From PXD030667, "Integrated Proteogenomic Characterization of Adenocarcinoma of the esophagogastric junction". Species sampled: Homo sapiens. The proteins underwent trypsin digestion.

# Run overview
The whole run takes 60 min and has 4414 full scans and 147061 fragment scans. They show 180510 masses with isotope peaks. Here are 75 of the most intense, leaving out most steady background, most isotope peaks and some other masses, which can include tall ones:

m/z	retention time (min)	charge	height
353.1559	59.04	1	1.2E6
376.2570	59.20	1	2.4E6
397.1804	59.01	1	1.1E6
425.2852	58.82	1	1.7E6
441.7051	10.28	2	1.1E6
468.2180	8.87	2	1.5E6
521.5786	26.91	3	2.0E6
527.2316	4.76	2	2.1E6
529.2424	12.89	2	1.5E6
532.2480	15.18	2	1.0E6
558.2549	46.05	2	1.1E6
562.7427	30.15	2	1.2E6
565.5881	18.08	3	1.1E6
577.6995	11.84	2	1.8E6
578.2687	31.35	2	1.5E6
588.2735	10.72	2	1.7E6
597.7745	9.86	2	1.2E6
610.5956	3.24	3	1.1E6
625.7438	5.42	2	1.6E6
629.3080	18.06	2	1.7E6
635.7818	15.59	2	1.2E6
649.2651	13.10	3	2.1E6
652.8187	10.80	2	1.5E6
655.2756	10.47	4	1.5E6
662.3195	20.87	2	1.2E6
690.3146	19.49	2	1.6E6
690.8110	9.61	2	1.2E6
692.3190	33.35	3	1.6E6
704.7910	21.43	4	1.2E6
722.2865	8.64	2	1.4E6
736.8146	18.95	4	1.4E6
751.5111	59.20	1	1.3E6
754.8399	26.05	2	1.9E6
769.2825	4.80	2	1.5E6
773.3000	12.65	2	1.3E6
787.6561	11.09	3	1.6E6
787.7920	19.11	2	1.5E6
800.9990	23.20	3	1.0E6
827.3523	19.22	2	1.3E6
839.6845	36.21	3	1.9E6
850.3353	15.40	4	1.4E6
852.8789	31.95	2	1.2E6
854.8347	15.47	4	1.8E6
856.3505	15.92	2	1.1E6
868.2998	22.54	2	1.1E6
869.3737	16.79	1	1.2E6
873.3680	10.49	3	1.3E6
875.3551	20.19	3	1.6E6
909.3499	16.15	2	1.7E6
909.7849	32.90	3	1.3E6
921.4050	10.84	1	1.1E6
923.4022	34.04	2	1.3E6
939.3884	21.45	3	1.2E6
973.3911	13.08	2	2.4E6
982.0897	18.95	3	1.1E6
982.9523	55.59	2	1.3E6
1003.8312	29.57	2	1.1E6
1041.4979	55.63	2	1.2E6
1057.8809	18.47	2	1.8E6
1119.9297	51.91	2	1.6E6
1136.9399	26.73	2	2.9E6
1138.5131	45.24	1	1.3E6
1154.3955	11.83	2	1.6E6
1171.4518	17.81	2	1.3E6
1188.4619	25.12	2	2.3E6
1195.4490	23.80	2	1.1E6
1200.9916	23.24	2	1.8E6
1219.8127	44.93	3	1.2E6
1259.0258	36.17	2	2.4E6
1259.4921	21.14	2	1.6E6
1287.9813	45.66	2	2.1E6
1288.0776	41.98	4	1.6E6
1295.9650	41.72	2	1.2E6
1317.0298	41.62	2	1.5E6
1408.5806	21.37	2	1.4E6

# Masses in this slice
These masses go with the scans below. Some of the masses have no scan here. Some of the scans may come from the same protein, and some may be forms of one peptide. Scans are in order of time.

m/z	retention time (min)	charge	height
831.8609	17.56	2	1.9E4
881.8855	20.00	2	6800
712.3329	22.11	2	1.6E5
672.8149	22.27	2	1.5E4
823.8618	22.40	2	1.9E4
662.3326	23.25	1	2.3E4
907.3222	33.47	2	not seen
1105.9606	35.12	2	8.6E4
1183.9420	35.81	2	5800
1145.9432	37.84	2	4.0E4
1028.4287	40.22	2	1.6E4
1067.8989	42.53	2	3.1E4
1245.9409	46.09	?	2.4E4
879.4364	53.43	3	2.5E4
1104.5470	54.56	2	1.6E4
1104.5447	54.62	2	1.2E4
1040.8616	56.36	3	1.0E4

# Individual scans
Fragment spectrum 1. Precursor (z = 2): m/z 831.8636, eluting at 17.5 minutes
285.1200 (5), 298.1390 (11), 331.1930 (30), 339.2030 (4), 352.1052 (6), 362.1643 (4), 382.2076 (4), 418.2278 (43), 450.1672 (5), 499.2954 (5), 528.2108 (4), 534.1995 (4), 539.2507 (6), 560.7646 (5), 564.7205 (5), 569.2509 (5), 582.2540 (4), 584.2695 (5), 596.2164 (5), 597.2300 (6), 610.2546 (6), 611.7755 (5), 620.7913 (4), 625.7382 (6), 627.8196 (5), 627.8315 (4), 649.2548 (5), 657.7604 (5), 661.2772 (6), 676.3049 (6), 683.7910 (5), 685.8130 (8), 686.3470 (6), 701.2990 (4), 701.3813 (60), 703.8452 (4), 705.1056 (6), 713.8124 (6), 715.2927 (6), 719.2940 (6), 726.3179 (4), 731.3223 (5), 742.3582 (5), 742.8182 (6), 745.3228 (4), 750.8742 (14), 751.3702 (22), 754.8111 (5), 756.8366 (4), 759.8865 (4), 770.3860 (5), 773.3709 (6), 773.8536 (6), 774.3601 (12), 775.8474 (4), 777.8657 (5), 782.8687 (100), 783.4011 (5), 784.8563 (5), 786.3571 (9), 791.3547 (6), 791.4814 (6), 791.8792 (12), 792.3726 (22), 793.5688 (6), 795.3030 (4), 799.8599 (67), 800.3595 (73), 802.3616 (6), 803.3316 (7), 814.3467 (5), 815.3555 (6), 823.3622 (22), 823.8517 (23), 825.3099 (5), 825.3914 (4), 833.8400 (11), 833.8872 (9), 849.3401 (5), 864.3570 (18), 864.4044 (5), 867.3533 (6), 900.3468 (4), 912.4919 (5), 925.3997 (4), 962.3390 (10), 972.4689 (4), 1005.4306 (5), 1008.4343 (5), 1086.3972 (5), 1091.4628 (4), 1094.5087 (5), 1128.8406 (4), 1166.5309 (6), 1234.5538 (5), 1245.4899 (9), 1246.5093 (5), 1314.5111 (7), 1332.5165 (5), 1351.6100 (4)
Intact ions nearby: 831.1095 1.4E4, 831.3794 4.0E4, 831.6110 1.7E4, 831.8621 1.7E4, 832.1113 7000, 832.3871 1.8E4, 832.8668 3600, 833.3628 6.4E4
Call: FM[+15.9949]EQSRS[+79.9663]PSVSPSK (prob. 70%); alternatively FM[+15.9949]EQS[+79.9663]RSPSVSPSK (prob. 20%)
Localization is not certain.
Protein: Syndetin (VPS50, Q96JG6)
Peak identities for the leading candidate: y3 at 331.1930, y4 at 418.2278, b4-H2O at 534.1995, y11-NH3(2+) at 611.7755, b11-H2O(2+) at 657.7604, y12-NH3(2+) at 676.3049, y7 at 701.3813, b12(2+) at 715.2927, prec-H3PO4(2+) at 782.8687, prec-CH4SO(2+) at 799.8599, prec-CH4SO(2+) iso1 at 800.3595, b7-H3PO4 at 864.3570, b7 at 962.3390, b11-H3PO4 at 1234.5538, b10 at 1245.4899, b11-H2O at 1314.5111, b11 at 1332.5165

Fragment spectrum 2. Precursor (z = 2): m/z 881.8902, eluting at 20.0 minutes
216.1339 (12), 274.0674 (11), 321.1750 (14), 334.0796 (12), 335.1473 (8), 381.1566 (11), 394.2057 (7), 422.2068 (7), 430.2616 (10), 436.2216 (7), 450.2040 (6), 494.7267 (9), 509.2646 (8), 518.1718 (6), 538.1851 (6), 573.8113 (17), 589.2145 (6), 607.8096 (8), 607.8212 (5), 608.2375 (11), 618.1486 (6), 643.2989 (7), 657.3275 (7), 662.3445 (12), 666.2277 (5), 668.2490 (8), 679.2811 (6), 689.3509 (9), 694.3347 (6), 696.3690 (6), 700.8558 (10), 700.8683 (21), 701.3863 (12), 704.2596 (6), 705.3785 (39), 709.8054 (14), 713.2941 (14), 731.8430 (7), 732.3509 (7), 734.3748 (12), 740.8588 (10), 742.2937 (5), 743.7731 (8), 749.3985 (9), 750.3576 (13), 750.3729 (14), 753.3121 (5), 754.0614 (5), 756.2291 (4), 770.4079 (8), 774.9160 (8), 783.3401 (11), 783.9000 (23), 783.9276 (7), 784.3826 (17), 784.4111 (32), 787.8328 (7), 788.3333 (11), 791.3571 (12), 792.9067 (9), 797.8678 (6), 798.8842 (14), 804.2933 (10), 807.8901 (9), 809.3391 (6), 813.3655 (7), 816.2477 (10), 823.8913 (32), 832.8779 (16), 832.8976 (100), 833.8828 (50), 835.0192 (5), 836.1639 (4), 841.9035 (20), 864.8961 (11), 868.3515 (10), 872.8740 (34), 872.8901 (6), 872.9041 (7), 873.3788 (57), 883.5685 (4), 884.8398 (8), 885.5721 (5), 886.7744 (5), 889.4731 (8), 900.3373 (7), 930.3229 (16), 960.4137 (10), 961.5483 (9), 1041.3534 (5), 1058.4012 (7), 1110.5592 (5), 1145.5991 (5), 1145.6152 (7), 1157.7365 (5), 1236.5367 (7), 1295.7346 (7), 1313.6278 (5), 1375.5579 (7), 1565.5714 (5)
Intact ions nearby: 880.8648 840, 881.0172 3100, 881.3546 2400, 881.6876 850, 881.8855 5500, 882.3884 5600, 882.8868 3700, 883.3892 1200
Call: S[+79.9663]PSVS[+79.9663]PSKQPVSTSSK (prob. 75%); alternatively S[+79.9663]PS[+79.9663]VSPSKQPVSTSSK (prob. 20%)
Localization is not certain.
Protein: Syndetin (VPS50, Q96JG6)
Peak identities for the leading candidate: y2-H2O at 216.1339, y3 at 321.1750, b3-H2O at 334.0796, y5 at 509.2646, y12-H3PO4(2+) at 607.8212, b5 at 618.1486, y14-H3PO4(2+) at 700.8683, b7-H3PO4 at 704.2596, y7 at 705.3785, b13-NH3(2+) at 713.2941, y14-H2O(2+) at 740.8588, y15-H3PO4(2+) at 749.3985, prec-H3PO4(2+) at 832.8976, prec-H2O(2+) at 872.8740, prec-NH3(2+) at 873.3788, b8 at 930.3229, b9-H3PO4 at 960.4137, y9 at 961.5483, b9-NH3 at 1041.3534, b9 at 1058.4012, y11 at 1145.6152

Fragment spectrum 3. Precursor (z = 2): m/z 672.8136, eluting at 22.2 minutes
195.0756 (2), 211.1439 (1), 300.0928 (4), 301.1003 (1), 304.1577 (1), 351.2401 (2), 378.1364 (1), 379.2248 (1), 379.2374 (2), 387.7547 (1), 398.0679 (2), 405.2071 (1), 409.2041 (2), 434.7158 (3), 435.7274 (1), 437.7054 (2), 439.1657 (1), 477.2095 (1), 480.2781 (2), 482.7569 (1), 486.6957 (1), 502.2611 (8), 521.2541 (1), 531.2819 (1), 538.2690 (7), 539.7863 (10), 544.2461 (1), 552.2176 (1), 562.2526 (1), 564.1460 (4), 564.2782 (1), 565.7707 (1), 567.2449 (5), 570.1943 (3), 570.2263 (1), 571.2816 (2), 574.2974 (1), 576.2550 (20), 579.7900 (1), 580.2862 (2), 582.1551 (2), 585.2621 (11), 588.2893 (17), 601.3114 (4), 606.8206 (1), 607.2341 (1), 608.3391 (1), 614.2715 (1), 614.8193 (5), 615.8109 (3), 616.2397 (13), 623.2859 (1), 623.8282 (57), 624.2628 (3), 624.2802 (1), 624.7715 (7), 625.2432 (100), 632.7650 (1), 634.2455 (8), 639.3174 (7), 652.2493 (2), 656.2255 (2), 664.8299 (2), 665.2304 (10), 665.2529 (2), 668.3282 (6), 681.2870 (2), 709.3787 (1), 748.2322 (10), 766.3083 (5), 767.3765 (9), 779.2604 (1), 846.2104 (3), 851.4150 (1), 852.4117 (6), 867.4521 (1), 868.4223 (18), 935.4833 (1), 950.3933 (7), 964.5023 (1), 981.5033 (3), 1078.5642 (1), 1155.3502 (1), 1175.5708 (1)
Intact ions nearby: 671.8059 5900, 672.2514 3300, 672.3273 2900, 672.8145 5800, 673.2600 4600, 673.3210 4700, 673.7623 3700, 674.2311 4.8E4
Call: VS[+79.9663]PLTQTPEHR (prob. 99%)
Protein: Microtubule organization protein AKNA (AKNA, Q7Z591)
Peak identities: b4-H3PO4 at 379.2374, y7(2+) at 434.7158, b4 at 477.2095, b5-H3PO4 at 480.2781, y4-NH3 at 521.2541, y4 at 538.2690, y9(2+) at 539.7863, y10-H3PO4(2+) at 574.2974, b6-H3PO4 at 608.3391, y10-H2O(2+) at 614.2715, y10(2+) at 623.2859, prec-H3PO4(2+) at 623.8282, y5 at 639.3174, b7-H3PO4 at 709.3787, y6 at 767.3765, y7 at 868.4223, b9-H3PO4 at 935.4833, y8 at 981.5033, y9 at 1078.5642

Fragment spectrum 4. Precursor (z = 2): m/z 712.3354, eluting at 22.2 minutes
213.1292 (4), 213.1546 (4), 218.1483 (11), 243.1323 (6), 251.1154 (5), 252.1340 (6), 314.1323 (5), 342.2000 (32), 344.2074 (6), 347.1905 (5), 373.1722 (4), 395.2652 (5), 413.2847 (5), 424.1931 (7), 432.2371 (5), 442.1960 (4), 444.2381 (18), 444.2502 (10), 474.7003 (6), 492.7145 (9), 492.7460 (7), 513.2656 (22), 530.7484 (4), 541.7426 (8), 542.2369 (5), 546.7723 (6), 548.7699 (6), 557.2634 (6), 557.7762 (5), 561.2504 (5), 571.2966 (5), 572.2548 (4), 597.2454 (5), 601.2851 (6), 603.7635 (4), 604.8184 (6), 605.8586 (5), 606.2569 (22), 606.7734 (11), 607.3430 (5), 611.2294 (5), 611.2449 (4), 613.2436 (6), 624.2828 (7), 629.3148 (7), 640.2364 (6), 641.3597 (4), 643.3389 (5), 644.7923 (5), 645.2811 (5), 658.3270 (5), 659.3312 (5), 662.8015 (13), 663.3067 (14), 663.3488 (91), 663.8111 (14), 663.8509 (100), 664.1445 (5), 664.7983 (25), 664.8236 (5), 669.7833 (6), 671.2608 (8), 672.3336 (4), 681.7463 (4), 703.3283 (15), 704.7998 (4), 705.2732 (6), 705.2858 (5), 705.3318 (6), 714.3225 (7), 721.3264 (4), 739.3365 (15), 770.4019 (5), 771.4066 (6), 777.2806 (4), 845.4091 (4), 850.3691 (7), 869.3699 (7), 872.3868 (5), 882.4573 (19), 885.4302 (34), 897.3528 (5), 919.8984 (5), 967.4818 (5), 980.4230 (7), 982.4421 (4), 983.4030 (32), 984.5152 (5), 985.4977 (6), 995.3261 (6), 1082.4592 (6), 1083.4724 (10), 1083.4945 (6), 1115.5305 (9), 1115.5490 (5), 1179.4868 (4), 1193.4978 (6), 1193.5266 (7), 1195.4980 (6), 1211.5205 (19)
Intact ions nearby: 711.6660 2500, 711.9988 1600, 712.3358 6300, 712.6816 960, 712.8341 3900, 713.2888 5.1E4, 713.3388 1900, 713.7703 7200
Call: VLEVDEKS[+79.9663]PEAK (prob. 99%)
Protein: Phosphoinositide-interacting protein (PIRT, P0C851)
Peak identities: b2 at 213.1546, y2 at 218.1483, int(LE) at 243.1323, b3 at 342.2000, y3 at 347.1905, int(DEK) at 373.1722, y4 at 444.2502, y9-H3PO4(2+) at 492.7460, y5-H3PO4 at 513.2656, y9(2+) at 541.7426, y10-H3PO4(2+) at 557.2634, y10-H2O(2+) at 597.2454, b10(2+) at 603.7635, y10(2+) at 606.2569, y5 at 611.2449, y6-H3PO4 at 641.3597, y11(2+) at 662.8015, y11(2+) iso1 at 663.3067, prec-H3PO4(2+) at 663.3488, y11(2+) iso2 at 663.8111, prec-H3PO4(2+) iso1 at 663.8509, prec-H2O(2+) at 703.3283, y6-H2O at 721.3264, y6 at 739.3365, y7-H3PO4 at 770.4019, y7-H2O at 850.3691, b8-H3PO4 at 882.4573, y8-H3PO4 at 885.4302, b8 at 980.4230, y8 at 983.4030, y9-H3PO4 at 984.5152, y9 at 1082.4592, y10-H2O at 1193.4978, y10 at 1211.5205

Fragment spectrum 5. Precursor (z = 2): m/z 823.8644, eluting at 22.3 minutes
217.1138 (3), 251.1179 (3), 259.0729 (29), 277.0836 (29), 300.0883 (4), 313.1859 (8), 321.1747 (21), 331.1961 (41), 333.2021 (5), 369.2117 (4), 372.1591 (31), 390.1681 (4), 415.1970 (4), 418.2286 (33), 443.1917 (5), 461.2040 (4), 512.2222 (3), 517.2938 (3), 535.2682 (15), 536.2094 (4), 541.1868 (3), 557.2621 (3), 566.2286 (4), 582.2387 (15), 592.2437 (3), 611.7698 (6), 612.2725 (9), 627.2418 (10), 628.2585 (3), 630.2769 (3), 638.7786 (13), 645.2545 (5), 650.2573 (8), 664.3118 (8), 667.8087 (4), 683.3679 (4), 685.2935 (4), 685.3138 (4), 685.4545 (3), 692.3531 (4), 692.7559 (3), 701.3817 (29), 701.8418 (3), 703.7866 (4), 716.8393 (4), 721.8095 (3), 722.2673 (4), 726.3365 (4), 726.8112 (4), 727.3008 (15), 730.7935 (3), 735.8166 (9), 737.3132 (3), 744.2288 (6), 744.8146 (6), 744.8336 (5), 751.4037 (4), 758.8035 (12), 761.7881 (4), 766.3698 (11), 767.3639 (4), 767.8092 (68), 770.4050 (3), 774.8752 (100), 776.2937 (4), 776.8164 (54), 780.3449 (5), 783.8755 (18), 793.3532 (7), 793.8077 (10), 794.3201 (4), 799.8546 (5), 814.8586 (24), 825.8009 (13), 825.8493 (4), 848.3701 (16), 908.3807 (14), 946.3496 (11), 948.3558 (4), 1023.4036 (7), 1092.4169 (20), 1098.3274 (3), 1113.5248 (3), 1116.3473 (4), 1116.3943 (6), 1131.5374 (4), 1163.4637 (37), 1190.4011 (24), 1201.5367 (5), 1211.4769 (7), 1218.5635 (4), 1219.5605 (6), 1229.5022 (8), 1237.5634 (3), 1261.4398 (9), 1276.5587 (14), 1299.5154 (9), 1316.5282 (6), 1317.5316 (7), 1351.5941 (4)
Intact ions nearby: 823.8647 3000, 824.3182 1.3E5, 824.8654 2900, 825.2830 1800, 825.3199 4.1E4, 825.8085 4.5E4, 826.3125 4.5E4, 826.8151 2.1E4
Call: FMEQSRS[+79.9663]PSVSPSK (prob. 75%); alternatively FMEQS[+79.9663]RSPSVSPSK (prob. 15%)
Localization is not certain.
Protein: Syndetin (VPS50, Q96JG6)
Peak identities for the leading candidate: a2 at 251.1179, y3-H2O at 313.1859, y3 at 331.1961, y4 at 418.2286, y5 at 517.2938, b4 at 536.2094, y11-NH3(2+) at 611.7698, b11-NH3(2+) at 650.2573, y7-H2O at 683.3679, y7 at 701.3817, y8-H3PO4 at 770.4050, prec-H3PO4(2+) at 774.8752, prec-H2O(2+) at 814.8586, b7-H3PO4 at 848.3701, b7 at 946.3496, b10-H3PO4 at 1131.5374, b10-H2O at 1211.4769, b11-H3PO4 at 1218.5635, b11-H3PO4 iso1 at 1219.5605, b10 at 1229.5022, b11-NH3 at 1299.5154, b11 at 1316.5282, b11 iso1 at 1317.5316, y12-NH3 at 1351.5941

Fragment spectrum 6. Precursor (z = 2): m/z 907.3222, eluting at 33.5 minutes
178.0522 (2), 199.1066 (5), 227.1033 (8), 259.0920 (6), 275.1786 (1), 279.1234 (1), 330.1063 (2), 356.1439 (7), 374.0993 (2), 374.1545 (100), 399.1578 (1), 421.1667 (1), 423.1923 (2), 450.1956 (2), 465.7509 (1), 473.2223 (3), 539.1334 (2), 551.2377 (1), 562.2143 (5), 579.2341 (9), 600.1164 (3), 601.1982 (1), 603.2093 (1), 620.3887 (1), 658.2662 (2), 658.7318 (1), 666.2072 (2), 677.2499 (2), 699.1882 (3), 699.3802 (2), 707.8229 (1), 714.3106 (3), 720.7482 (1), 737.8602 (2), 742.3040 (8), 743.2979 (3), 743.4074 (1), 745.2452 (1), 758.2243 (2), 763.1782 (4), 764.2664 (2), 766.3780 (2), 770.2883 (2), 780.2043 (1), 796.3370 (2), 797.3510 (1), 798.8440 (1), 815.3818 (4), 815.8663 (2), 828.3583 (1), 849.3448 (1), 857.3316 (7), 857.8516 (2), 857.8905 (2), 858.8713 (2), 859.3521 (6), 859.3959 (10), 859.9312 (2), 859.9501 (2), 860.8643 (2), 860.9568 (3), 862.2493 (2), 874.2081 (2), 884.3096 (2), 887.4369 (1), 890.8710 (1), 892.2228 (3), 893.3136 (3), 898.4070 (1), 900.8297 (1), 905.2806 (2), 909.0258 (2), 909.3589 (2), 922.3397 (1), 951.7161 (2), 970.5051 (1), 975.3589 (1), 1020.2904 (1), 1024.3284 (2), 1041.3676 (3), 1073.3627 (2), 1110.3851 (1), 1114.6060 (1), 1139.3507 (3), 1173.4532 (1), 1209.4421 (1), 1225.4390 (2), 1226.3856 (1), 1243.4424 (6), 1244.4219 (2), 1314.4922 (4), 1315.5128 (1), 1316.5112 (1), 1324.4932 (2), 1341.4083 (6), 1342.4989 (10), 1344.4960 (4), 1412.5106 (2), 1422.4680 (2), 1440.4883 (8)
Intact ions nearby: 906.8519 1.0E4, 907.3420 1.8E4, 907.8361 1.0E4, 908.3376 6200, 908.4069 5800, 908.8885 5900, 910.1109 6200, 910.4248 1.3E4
Call: SAYQEYDS[+79.9663]DSDVPEE (prob. 95%)
Protein: Syndetin (VPS50, Q96JG6)
Peak identities: int(PE-CO) at 199.1066, int(PE) at 227.1033, y2-H2O at 259.0920, y3-H2O at 356.1439, y3 at 374.1545, b4 at 450.1956, y4 at 473.2223, b5-NH3 at 562.2143, b5 at 579.2341, a6 at 714.3106, b6 at 742.3040, b7 at 857.3316, b8 at 1024.3284, b9-H3PO4 at 1041.3676, b9 at 1139.3507, b10 at 1226.3856, b11-H3PO4 at 1243.4424, b11 at 1341.4083, b12-H3PO4 at 1342.4989, b12-H2O at 1422.4680, b12 at 1440.4883

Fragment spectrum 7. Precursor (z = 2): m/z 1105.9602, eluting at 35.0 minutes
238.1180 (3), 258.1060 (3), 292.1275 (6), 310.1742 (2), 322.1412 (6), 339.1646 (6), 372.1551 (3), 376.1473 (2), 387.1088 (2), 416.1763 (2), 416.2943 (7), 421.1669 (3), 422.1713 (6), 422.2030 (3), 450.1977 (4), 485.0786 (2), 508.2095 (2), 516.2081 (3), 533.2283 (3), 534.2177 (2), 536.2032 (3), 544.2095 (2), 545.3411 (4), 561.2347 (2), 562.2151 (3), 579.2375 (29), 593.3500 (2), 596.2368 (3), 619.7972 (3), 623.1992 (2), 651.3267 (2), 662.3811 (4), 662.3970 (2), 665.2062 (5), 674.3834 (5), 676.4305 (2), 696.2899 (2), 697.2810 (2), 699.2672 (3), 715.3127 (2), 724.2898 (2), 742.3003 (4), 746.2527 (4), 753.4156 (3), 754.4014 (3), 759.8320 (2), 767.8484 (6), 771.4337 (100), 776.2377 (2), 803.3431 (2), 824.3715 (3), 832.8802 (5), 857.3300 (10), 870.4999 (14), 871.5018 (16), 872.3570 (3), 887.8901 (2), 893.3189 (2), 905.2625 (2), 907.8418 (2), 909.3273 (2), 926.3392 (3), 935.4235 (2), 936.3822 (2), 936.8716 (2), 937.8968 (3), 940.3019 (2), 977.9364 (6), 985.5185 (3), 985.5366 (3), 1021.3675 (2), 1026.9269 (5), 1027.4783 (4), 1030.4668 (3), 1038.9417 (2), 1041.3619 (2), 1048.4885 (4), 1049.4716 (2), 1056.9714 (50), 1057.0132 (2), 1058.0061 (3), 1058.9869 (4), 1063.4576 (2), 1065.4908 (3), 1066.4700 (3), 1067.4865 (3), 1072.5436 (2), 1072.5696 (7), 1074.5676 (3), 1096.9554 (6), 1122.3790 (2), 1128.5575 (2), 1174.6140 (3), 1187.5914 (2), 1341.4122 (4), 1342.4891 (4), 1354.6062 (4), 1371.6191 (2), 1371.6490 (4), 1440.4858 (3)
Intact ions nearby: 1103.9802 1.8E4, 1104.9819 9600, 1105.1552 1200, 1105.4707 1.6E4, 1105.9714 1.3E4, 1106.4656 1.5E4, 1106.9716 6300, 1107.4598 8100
Compared with scan 6, this peptide measures about 397.28 Da heavier. The peaks in common include scan 6's b4, b5, b6, b7, b11 and b12. Shifted by that mass: scan 6's y3 to 771.4337 (y6 here), y4 to 870.4999 (y7 here).
Call: SAYQEYDS[+79.9663]DSDVPEELKR (prob. 99%)
Protein: Syndetin (VPS50, Q96JG6)
Peak identities: int(YQ) at 292.1275, b3 at 322.1412, y3 at 416.2943, a4 at 422.2030, b4 at 450.1977, y4 at 545.3411, b5-H2O at 561.2347, b5-NH3 at 562.2151, b5 at 579.2375, y5 at 674.3834, b6-H2O at 724.2898, b6 at 742.3003, y6-H2O at 753.4156, y6-NH3 at 754.4014, y13-H3PO4(2+) at 767.8484, y6 at 771.4337, b7 at 857.3300, y7 at 870.4999, y7 iso1 at 871.5018, y14-H2O(2+) at 872.3570, b8-H3PO4 at 926.3392, y15-H2O(2+) at 936.3822, y15-NH3(2+) at 936.8716, y16-H3PO4(2+) at 977.9364, y8 at 985.5366, y16(2+) at 1026.9269, b9-H3PO4 at 1041.3619, prec-H3PO4(2+) at 1056.9714, y9 at 1072.5696, prec-H2O(2+) at 1096.9554, y10 at 1187.5914, b11 at 1341.4122, b12-H3PO4 at 1342.4891, y11 at 1354.6062, y12-H3PO4 at 1371.6490, b12 at 1440.4858

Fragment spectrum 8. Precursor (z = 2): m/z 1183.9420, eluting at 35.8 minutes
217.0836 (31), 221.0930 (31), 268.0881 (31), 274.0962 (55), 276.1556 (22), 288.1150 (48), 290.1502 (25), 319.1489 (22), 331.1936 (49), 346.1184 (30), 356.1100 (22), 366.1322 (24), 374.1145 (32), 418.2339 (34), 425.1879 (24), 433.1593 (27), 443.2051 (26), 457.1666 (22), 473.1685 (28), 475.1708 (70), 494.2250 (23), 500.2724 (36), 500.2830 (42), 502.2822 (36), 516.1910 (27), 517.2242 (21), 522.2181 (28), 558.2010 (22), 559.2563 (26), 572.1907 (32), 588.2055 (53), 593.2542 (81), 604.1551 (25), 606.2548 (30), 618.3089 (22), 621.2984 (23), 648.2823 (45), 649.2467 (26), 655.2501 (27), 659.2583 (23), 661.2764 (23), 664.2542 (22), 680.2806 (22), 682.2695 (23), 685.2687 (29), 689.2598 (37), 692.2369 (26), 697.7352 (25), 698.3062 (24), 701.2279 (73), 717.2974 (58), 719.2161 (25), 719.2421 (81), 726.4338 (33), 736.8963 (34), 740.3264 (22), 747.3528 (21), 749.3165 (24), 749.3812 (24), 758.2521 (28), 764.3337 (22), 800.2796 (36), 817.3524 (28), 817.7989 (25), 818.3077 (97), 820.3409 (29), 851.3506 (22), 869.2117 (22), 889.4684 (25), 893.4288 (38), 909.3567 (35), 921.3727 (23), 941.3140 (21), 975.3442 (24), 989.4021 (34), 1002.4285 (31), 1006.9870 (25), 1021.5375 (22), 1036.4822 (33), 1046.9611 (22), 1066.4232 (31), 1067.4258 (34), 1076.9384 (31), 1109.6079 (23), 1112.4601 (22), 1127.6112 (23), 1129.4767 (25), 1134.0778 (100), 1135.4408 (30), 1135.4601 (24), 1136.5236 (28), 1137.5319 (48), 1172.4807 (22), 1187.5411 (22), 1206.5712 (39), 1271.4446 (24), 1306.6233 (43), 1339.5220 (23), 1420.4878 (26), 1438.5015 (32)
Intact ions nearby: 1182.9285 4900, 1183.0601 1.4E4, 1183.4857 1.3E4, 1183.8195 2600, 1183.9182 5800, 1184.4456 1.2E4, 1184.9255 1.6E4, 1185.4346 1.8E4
Call: DEETEDVLASNGYES[+79.9663]DEQEK (prob. 85%); alternatively none of these (prob. 15%)
Protein: Syndetin (VPS50, Q96JG6)
Peak identities: a2 at 217.0836, y2 at 276.1556, a3 at 346.1184, b3-H2O at 356.1100, b3 at 374.1145, b4 at 475.1708, y5 at 648.2823, b6-H2O at 701.2279, y6-H3PO4 at 717.2974, b6 at 719.2421, b7-H2O at 800.2796, b7 at 818.3077, b9 at 1002.4285, y9-H3PO4 at 1066.4232, y9-H3PO4 iso1 at 1067.4258

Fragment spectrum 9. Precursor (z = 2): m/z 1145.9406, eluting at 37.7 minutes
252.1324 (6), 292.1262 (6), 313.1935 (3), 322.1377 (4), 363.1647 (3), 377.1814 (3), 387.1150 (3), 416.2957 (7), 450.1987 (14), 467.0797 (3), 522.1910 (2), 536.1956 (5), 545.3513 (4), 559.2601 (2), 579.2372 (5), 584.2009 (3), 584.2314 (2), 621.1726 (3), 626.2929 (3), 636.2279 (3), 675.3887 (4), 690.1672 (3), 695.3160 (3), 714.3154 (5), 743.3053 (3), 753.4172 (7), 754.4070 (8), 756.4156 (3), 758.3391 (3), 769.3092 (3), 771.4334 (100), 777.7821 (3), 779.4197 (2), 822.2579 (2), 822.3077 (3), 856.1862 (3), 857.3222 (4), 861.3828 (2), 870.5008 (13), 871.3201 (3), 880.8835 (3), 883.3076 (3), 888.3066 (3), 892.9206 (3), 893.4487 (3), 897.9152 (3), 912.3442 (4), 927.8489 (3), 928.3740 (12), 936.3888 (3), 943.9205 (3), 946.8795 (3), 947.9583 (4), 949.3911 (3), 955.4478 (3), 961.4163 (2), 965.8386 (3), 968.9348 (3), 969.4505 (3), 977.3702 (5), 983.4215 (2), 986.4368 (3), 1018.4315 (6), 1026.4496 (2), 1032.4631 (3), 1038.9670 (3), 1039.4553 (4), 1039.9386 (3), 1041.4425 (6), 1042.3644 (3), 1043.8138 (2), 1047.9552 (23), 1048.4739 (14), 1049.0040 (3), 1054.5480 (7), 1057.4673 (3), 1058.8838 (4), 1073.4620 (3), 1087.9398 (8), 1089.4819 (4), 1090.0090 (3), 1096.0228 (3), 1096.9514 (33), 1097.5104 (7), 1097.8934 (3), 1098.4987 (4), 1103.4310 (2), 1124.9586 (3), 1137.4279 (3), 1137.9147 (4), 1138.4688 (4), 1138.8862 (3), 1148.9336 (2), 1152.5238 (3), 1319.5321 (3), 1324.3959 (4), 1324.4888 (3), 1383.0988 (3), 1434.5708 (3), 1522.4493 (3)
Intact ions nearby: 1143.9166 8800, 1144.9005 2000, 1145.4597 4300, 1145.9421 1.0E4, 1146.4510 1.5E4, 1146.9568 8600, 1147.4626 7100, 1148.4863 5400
Compared with scan 7, the neutral mass is about 79.96 Da heavier. Shared peaks include that scan's b3, b4, b5, b7, y3, y6 and y7. Shifted by that mass: scan 7's y9 to 1152.5238.
Call: SAYQEYDS[+79.9663]DS[+79.9663]DVPEELKR (prob. 60%); alternatively SAYQEY[+79.9663]DSDS[+79.9663]DVPEELKR (prob. 40%)
Localization is not certain.
Protein: Syndetin (VPS50, Q96JG6)
Peak identities for the leading candidate: int(YQ) at 292.1262, b3 at 322.1377, int(AYQ) at 363.1647, y3 at 416.2957, b4 at 450.1987, int(QEYD) at 536.1956, b5 at 579.2372, int(YQEY) at 584.2314, y6-H2O at 753.4172, y6-NH3 at 754.4070, y6 at 771.4334, b7 at 857.3222, y7 at 870.5008, y14-H2O(2+) at 912.3442, y15-H3PO4(2+) at 936.3888, y9-H3PO4 at 1054.5480, b17(2+) at 1058.8838, prec-H3PO4(2+) at 1096.9514, prec-NH3(2+) at 1137.4279, y9 at 1152.5238

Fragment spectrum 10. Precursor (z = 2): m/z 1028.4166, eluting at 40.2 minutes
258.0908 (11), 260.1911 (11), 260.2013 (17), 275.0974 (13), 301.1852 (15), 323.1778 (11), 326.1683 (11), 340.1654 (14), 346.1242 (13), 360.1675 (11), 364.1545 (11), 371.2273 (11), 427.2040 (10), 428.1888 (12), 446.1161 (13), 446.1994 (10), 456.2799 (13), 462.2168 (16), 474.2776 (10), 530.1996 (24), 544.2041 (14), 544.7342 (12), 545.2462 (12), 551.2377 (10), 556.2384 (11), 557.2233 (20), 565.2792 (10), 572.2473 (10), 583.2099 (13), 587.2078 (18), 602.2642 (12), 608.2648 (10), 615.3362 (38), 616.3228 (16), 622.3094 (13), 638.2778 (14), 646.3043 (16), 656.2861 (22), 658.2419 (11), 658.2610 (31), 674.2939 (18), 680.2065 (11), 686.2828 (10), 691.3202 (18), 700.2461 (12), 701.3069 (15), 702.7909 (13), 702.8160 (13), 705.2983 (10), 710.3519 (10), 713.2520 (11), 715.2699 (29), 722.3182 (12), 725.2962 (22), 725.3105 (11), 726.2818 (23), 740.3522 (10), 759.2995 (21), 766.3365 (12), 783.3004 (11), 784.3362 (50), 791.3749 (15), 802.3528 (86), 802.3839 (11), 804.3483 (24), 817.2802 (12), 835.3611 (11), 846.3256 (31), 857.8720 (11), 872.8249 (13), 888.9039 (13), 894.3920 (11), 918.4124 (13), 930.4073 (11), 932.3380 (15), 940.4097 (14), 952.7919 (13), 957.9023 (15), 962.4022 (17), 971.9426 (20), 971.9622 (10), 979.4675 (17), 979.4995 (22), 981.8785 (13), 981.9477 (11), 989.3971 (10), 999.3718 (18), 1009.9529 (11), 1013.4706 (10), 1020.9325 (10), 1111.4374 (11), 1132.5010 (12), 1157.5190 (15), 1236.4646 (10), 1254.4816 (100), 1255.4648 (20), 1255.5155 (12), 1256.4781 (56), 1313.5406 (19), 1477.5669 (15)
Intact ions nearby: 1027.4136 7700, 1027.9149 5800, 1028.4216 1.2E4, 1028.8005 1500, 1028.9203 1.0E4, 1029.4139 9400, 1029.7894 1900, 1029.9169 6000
Call: no confident match

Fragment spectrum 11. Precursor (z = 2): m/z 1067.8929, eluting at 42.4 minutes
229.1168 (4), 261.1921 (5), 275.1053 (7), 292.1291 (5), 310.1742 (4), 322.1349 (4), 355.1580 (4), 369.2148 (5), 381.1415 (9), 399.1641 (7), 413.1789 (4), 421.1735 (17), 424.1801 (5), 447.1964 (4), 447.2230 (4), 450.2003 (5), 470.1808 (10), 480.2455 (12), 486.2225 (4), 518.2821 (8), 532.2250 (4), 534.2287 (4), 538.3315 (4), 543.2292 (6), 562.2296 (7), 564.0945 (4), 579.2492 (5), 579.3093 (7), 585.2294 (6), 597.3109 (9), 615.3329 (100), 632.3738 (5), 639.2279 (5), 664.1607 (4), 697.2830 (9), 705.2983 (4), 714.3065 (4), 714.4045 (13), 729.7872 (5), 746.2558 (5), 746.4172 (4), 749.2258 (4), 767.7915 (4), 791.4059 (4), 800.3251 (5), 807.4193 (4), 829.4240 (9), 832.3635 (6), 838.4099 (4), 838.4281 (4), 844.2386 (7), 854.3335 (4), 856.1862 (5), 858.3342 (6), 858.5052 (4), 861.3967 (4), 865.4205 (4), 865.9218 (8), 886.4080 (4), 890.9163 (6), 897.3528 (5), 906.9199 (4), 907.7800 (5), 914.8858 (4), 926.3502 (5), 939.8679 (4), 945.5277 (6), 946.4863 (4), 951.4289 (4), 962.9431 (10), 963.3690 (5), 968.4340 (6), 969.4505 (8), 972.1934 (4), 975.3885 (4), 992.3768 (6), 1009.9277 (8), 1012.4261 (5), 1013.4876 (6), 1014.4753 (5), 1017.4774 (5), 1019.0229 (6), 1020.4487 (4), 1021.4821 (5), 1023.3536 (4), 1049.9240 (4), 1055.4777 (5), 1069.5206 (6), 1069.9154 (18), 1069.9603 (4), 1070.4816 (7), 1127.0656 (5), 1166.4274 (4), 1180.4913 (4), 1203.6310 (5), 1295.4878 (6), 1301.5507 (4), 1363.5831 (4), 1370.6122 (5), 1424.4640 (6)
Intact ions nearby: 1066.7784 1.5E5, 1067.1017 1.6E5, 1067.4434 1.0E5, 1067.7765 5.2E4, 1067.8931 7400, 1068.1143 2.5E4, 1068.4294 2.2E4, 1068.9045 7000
Compared with scan 7, this peptide measures about 76.13 Da lighter. Shared peaks include scan 7's b3, b4 and b5.
Call: SAYQEYDS[+79.9663]DS[+79.9663]DVPEELK (prob. 98%)
Protein: Syndetin (VPS50, Q96JG6)
Peak identities: b3 at 322.1349, int(YQE) at 421.1735, b4 at 450.2003, y4 at 518.2821, b5 at 579.2492, y5 at 615.3329, y6 at 714.4045, y12-H3PO4(2+) at 729.7872, y7 at 829.4240, y14-H3PO4(2+) at 858.3342, b8-H3PO4 at 926.3502, y15-H3PO4(2+) at 939.8679, y16-H3PO4(2+) at 975.3885, y9-H3PO4 at 1013.4876, y10-H3PO4 at 1180.4913, y11-H3PO4 at 1295.4878

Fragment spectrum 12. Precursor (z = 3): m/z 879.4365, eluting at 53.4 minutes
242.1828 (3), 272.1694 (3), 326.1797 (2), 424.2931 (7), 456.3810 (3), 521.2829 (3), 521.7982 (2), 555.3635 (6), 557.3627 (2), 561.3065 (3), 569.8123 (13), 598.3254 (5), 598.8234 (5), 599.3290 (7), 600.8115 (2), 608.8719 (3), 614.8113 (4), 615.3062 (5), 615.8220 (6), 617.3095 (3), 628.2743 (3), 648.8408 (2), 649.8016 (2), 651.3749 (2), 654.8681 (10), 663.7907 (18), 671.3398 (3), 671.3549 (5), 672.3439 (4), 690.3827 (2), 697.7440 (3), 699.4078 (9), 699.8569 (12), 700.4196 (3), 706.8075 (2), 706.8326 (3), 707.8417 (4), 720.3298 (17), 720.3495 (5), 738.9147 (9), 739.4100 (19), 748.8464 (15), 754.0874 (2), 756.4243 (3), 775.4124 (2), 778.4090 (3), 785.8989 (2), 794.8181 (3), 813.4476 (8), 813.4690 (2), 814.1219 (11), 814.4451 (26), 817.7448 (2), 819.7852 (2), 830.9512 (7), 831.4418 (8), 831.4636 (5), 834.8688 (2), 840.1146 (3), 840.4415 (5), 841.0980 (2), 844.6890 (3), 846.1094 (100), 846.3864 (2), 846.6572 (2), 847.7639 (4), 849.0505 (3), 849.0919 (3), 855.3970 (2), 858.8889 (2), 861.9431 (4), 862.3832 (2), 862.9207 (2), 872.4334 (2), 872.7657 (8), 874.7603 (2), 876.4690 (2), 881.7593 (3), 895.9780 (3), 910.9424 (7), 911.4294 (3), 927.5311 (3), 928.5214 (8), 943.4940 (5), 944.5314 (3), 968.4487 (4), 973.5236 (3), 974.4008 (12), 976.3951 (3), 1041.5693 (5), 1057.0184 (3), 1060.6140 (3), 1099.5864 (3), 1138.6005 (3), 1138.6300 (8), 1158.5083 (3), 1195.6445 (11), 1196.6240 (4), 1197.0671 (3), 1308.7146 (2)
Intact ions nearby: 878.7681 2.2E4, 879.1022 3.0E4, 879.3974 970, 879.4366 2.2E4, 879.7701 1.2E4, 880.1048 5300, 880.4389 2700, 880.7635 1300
Call: no peptide assigned

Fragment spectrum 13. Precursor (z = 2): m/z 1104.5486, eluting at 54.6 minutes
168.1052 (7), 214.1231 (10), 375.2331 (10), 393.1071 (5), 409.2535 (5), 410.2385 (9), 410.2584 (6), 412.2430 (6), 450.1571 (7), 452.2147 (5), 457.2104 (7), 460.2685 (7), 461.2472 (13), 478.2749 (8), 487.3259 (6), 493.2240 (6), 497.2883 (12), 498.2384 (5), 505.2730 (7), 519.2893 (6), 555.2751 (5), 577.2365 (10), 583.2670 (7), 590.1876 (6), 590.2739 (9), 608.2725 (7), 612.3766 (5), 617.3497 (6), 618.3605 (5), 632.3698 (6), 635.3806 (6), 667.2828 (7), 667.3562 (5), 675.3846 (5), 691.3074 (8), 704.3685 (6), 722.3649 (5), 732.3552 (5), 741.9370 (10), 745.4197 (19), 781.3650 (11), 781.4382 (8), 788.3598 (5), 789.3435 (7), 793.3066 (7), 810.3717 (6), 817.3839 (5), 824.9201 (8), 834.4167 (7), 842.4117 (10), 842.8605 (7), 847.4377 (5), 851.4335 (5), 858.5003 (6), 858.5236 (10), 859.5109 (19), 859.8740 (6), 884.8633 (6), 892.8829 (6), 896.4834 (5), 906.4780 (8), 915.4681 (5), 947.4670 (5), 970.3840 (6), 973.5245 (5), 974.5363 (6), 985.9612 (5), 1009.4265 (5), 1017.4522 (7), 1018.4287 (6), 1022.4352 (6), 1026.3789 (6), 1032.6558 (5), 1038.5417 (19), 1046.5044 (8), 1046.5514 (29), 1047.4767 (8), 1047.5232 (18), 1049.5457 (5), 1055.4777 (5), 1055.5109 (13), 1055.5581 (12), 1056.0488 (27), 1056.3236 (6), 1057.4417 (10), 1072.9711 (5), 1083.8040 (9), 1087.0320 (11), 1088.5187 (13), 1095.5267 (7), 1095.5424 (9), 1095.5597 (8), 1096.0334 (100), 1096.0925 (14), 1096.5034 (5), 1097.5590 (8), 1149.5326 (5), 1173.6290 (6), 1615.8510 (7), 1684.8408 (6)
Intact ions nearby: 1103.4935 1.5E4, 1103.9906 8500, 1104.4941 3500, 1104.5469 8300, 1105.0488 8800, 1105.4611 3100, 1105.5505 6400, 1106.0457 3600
Call: QGLKS[+79.9663]PQESLSDLGAIESLR (prob. 85%); alternatively none of these (prob. 15%)
Protein: Syndetin (VPS50, Q96JG6)
Peak identities: y3 at 375.2331, b4-H2O at 409.2535, b4-NH3 at 410.2385, int(PQESL) at 555.2751, b5-NH3 at 577.2365, y5 at 617.3497, b12-NH3(2+) at 667.2828, b6 at 691.3074, b13(2+) at 732.3552, y7 at 745.4197, y16-H3PO4(2+) at 842.4117, y8 at 858.5003, y17-H3PO4(2+) at 906.4780, y9 at 973.5245, y9 iso1 at 974.5363, b9-H2O at 1017.4522, b9-NH3 at 1018.4287, prec-H3PO4(2+) at 1055.5581, prec-H2O(2+) at 1095.5424, prec-NH3(2+) at 1096.0334, y11 at 1173.6290

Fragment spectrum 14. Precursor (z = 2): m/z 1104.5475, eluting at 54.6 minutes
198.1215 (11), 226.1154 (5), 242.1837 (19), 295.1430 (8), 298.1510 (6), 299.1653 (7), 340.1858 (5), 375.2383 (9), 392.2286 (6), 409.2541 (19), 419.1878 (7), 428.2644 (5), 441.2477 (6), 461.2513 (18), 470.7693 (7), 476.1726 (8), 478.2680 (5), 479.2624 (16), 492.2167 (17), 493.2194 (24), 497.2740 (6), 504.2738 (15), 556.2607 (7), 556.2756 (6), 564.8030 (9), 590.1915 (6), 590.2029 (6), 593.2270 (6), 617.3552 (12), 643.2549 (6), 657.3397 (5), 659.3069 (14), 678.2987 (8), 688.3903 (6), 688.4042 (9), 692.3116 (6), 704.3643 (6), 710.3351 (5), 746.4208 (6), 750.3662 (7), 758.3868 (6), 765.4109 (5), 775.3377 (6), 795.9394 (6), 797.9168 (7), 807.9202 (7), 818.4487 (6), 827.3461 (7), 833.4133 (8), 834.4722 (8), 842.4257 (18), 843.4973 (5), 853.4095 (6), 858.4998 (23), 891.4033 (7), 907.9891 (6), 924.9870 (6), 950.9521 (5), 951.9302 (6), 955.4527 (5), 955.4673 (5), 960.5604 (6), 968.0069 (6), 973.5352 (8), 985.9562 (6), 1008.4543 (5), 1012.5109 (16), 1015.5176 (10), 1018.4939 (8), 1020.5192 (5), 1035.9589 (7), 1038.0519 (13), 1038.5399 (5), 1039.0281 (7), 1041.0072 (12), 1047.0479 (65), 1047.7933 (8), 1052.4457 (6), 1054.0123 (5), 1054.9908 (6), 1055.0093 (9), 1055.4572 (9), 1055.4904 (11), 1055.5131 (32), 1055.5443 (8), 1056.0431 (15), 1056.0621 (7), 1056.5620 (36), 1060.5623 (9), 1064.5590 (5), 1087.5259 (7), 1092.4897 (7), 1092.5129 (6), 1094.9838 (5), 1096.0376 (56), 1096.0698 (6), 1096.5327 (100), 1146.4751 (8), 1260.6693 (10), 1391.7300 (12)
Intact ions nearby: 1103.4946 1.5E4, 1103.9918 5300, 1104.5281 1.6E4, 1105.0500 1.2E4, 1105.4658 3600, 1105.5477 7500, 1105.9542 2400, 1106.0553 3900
Same precursor as scan 13 and at about the same time. Shared peaks include that scan's y3, y5, y8 and y9.
Call: QGLKS[+79.9663]PQESLSDLGAIESLR (prob. 95%)
Protein: Syndetin (VPS50, Q96JG6)
Peak identities: y3 at 375.2383, b4-H2O at 409.2541, y4 at 504.2738, y5 at 617.3552, y6 at 688.4042, y15(2+) at 807.9202, y16-H3PO4(2+) at 842.4257, y8 at 858.4998, y16(2+) at 891.4033, b18-H2O(2+) at 951.9302, y17(2+) at 955.4673, y9 at 973.5352, prec-H3PO4(2+) at 1055.5443, prec-H3PO4(2+) iso1 at 1056.0431, y10 at 1060.5623, prec-NH3(2+) at 1096.0376, prec-NH3(2+) iso1 at 1096.5327, y12 at 1260.6693

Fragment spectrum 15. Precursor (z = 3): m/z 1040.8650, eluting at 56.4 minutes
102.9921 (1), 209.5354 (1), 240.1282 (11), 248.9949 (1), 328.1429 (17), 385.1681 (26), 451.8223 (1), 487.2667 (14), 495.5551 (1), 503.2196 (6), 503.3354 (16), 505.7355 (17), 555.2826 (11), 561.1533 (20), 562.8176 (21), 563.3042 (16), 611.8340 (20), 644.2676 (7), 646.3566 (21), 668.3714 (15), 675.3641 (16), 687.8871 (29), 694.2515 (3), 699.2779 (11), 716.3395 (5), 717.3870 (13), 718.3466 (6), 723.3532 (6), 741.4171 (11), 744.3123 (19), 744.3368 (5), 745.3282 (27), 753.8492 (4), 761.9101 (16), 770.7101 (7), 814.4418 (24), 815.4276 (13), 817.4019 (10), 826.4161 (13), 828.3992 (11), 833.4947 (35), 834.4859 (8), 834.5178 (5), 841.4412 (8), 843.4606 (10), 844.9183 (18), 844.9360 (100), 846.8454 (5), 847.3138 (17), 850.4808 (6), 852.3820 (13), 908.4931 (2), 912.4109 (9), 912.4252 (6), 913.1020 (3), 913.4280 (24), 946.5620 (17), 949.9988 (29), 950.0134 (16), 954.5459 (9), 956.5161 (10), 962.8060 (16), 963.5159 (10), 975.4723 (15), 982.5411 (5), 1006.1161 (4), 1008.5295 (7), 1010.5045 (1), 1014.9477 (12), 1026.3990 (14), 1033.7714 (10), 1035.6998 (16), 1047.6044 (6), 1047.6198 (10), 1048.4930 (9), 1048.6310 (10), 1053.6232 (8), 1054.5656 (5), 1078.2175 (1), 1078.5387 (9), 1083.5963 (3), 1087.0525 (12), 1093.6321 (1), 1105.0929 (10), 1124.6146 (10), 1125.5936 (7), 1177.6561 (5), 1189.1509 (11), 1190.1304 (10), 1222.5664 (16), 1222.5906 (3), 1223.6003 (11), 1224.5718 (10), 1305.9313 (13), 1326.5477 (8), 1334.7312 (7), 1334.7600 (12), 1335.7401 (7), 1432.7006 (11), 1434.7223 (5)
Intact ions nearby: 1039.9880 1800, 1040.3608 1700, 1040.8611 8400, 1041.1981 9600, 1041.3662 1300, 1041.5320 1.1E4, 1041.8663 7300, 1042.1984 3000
Call: TIS[+79.9663]PPPAPAPAAAPLPC[+57.0215]GPTETIPSFLLTR (prob. 55%); alternatively T[+79.9663]ISPPPAPAPAAAPLPC[+57.0215]GPTETIPSFLLTR (prob. 30%)
Localization is not certain.
Protein: Microtubule organization protein AKNA (AKNA, Q7Z591)
Peak identities for the leading candidate: b7-H3PO4 at 646.3566, y12(2+) at 687.8871, a7 at 716.3395, b7 at 744.3368, b9-H3PO4 at 814.4418, y7 at 833.4947, y15(2+) at 844.9360, b9 at 912.4252, y8 at 946.5620, y17(2+) at 949.9988, b11-H3PO4 at 982.5411, y9 at 1047.6198, y9 iso1 at 1048.6310, y21(2+) at 1105.0929, b13-H3PO4 at 1124.6146, y23(2+) at 1189.1509, b13 at 1222.5906, b15-H3PO4 at 1334.7600, b15 at 1432.7006

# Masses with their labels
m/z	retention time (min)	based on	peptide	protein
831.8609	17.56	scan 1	FM[+15.9949]EQSRS[+79.9663]PSVSPSK (site uncertain)	VPS50
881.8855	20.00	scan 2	S[+79.9663]PSVS[+79.9663]PSKQPVSTSSK (site uncertain)	VPS50
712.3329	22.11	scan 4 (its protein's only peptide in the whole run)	VLEVDEKS[+79.9663]PEAK	PIRT (rests on one peptide)
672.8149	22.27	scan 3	VS[+79.9663]PLTQTPEHR	AKNA
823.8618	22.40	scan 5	FMEQSRS[+79.9663]PSVSPSK (site uncertain)	VPS50
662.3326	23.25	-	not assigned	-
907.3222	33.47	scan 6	SAYQEYDS[+79.9663]DSDVPEE	VPS50
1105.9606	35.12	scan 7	SAYQEYDS[+79.9663]DSDVPEELKR	VPS50
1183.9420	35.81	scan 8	DEETEDVLASNGYES[+79.9663]DEQEK	VPS50
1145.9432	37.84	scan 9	SAYQEYDS[+79.9663]DS[+79.9663]DVPEELKR (site uncertain)	VPS50
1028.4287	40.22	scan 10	not assigned	-
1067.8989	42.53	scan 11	SAYQEYDS[+79.9663]DS[+79.9663]DVPEELK	VPS50
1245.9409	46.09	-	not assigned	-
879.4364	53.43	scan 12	not assigned	-
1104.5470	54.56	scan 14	QGLKS[+79.9663]PQESLSDLGAIESLR	VPS50
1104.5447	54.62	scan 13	QGLKS[+79.9663]PQESLSDLGAIESLR	VPS50
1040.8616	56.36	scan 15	TIS[+79.9663]PPPAPAPAAAPLPC[+57.0215]GPTETIPSFLLTR (site uncertain)	AKNA

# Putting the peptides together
- Scans 1, 2, 5, 6, 7, 8, 9, 11, 13 and 14: 7 peptides of Syndetin (VPS50, Q96JG6). These scans cover residues 11-30, 488-509 and 532-569 of its 964 residues.
- Scans 3 and 15: 2 peptides of Microtubule organization protein AKNA (AKNA, Q7Z591). These scans cover residues 934-944 and 1041-1070 of its 1439 residues.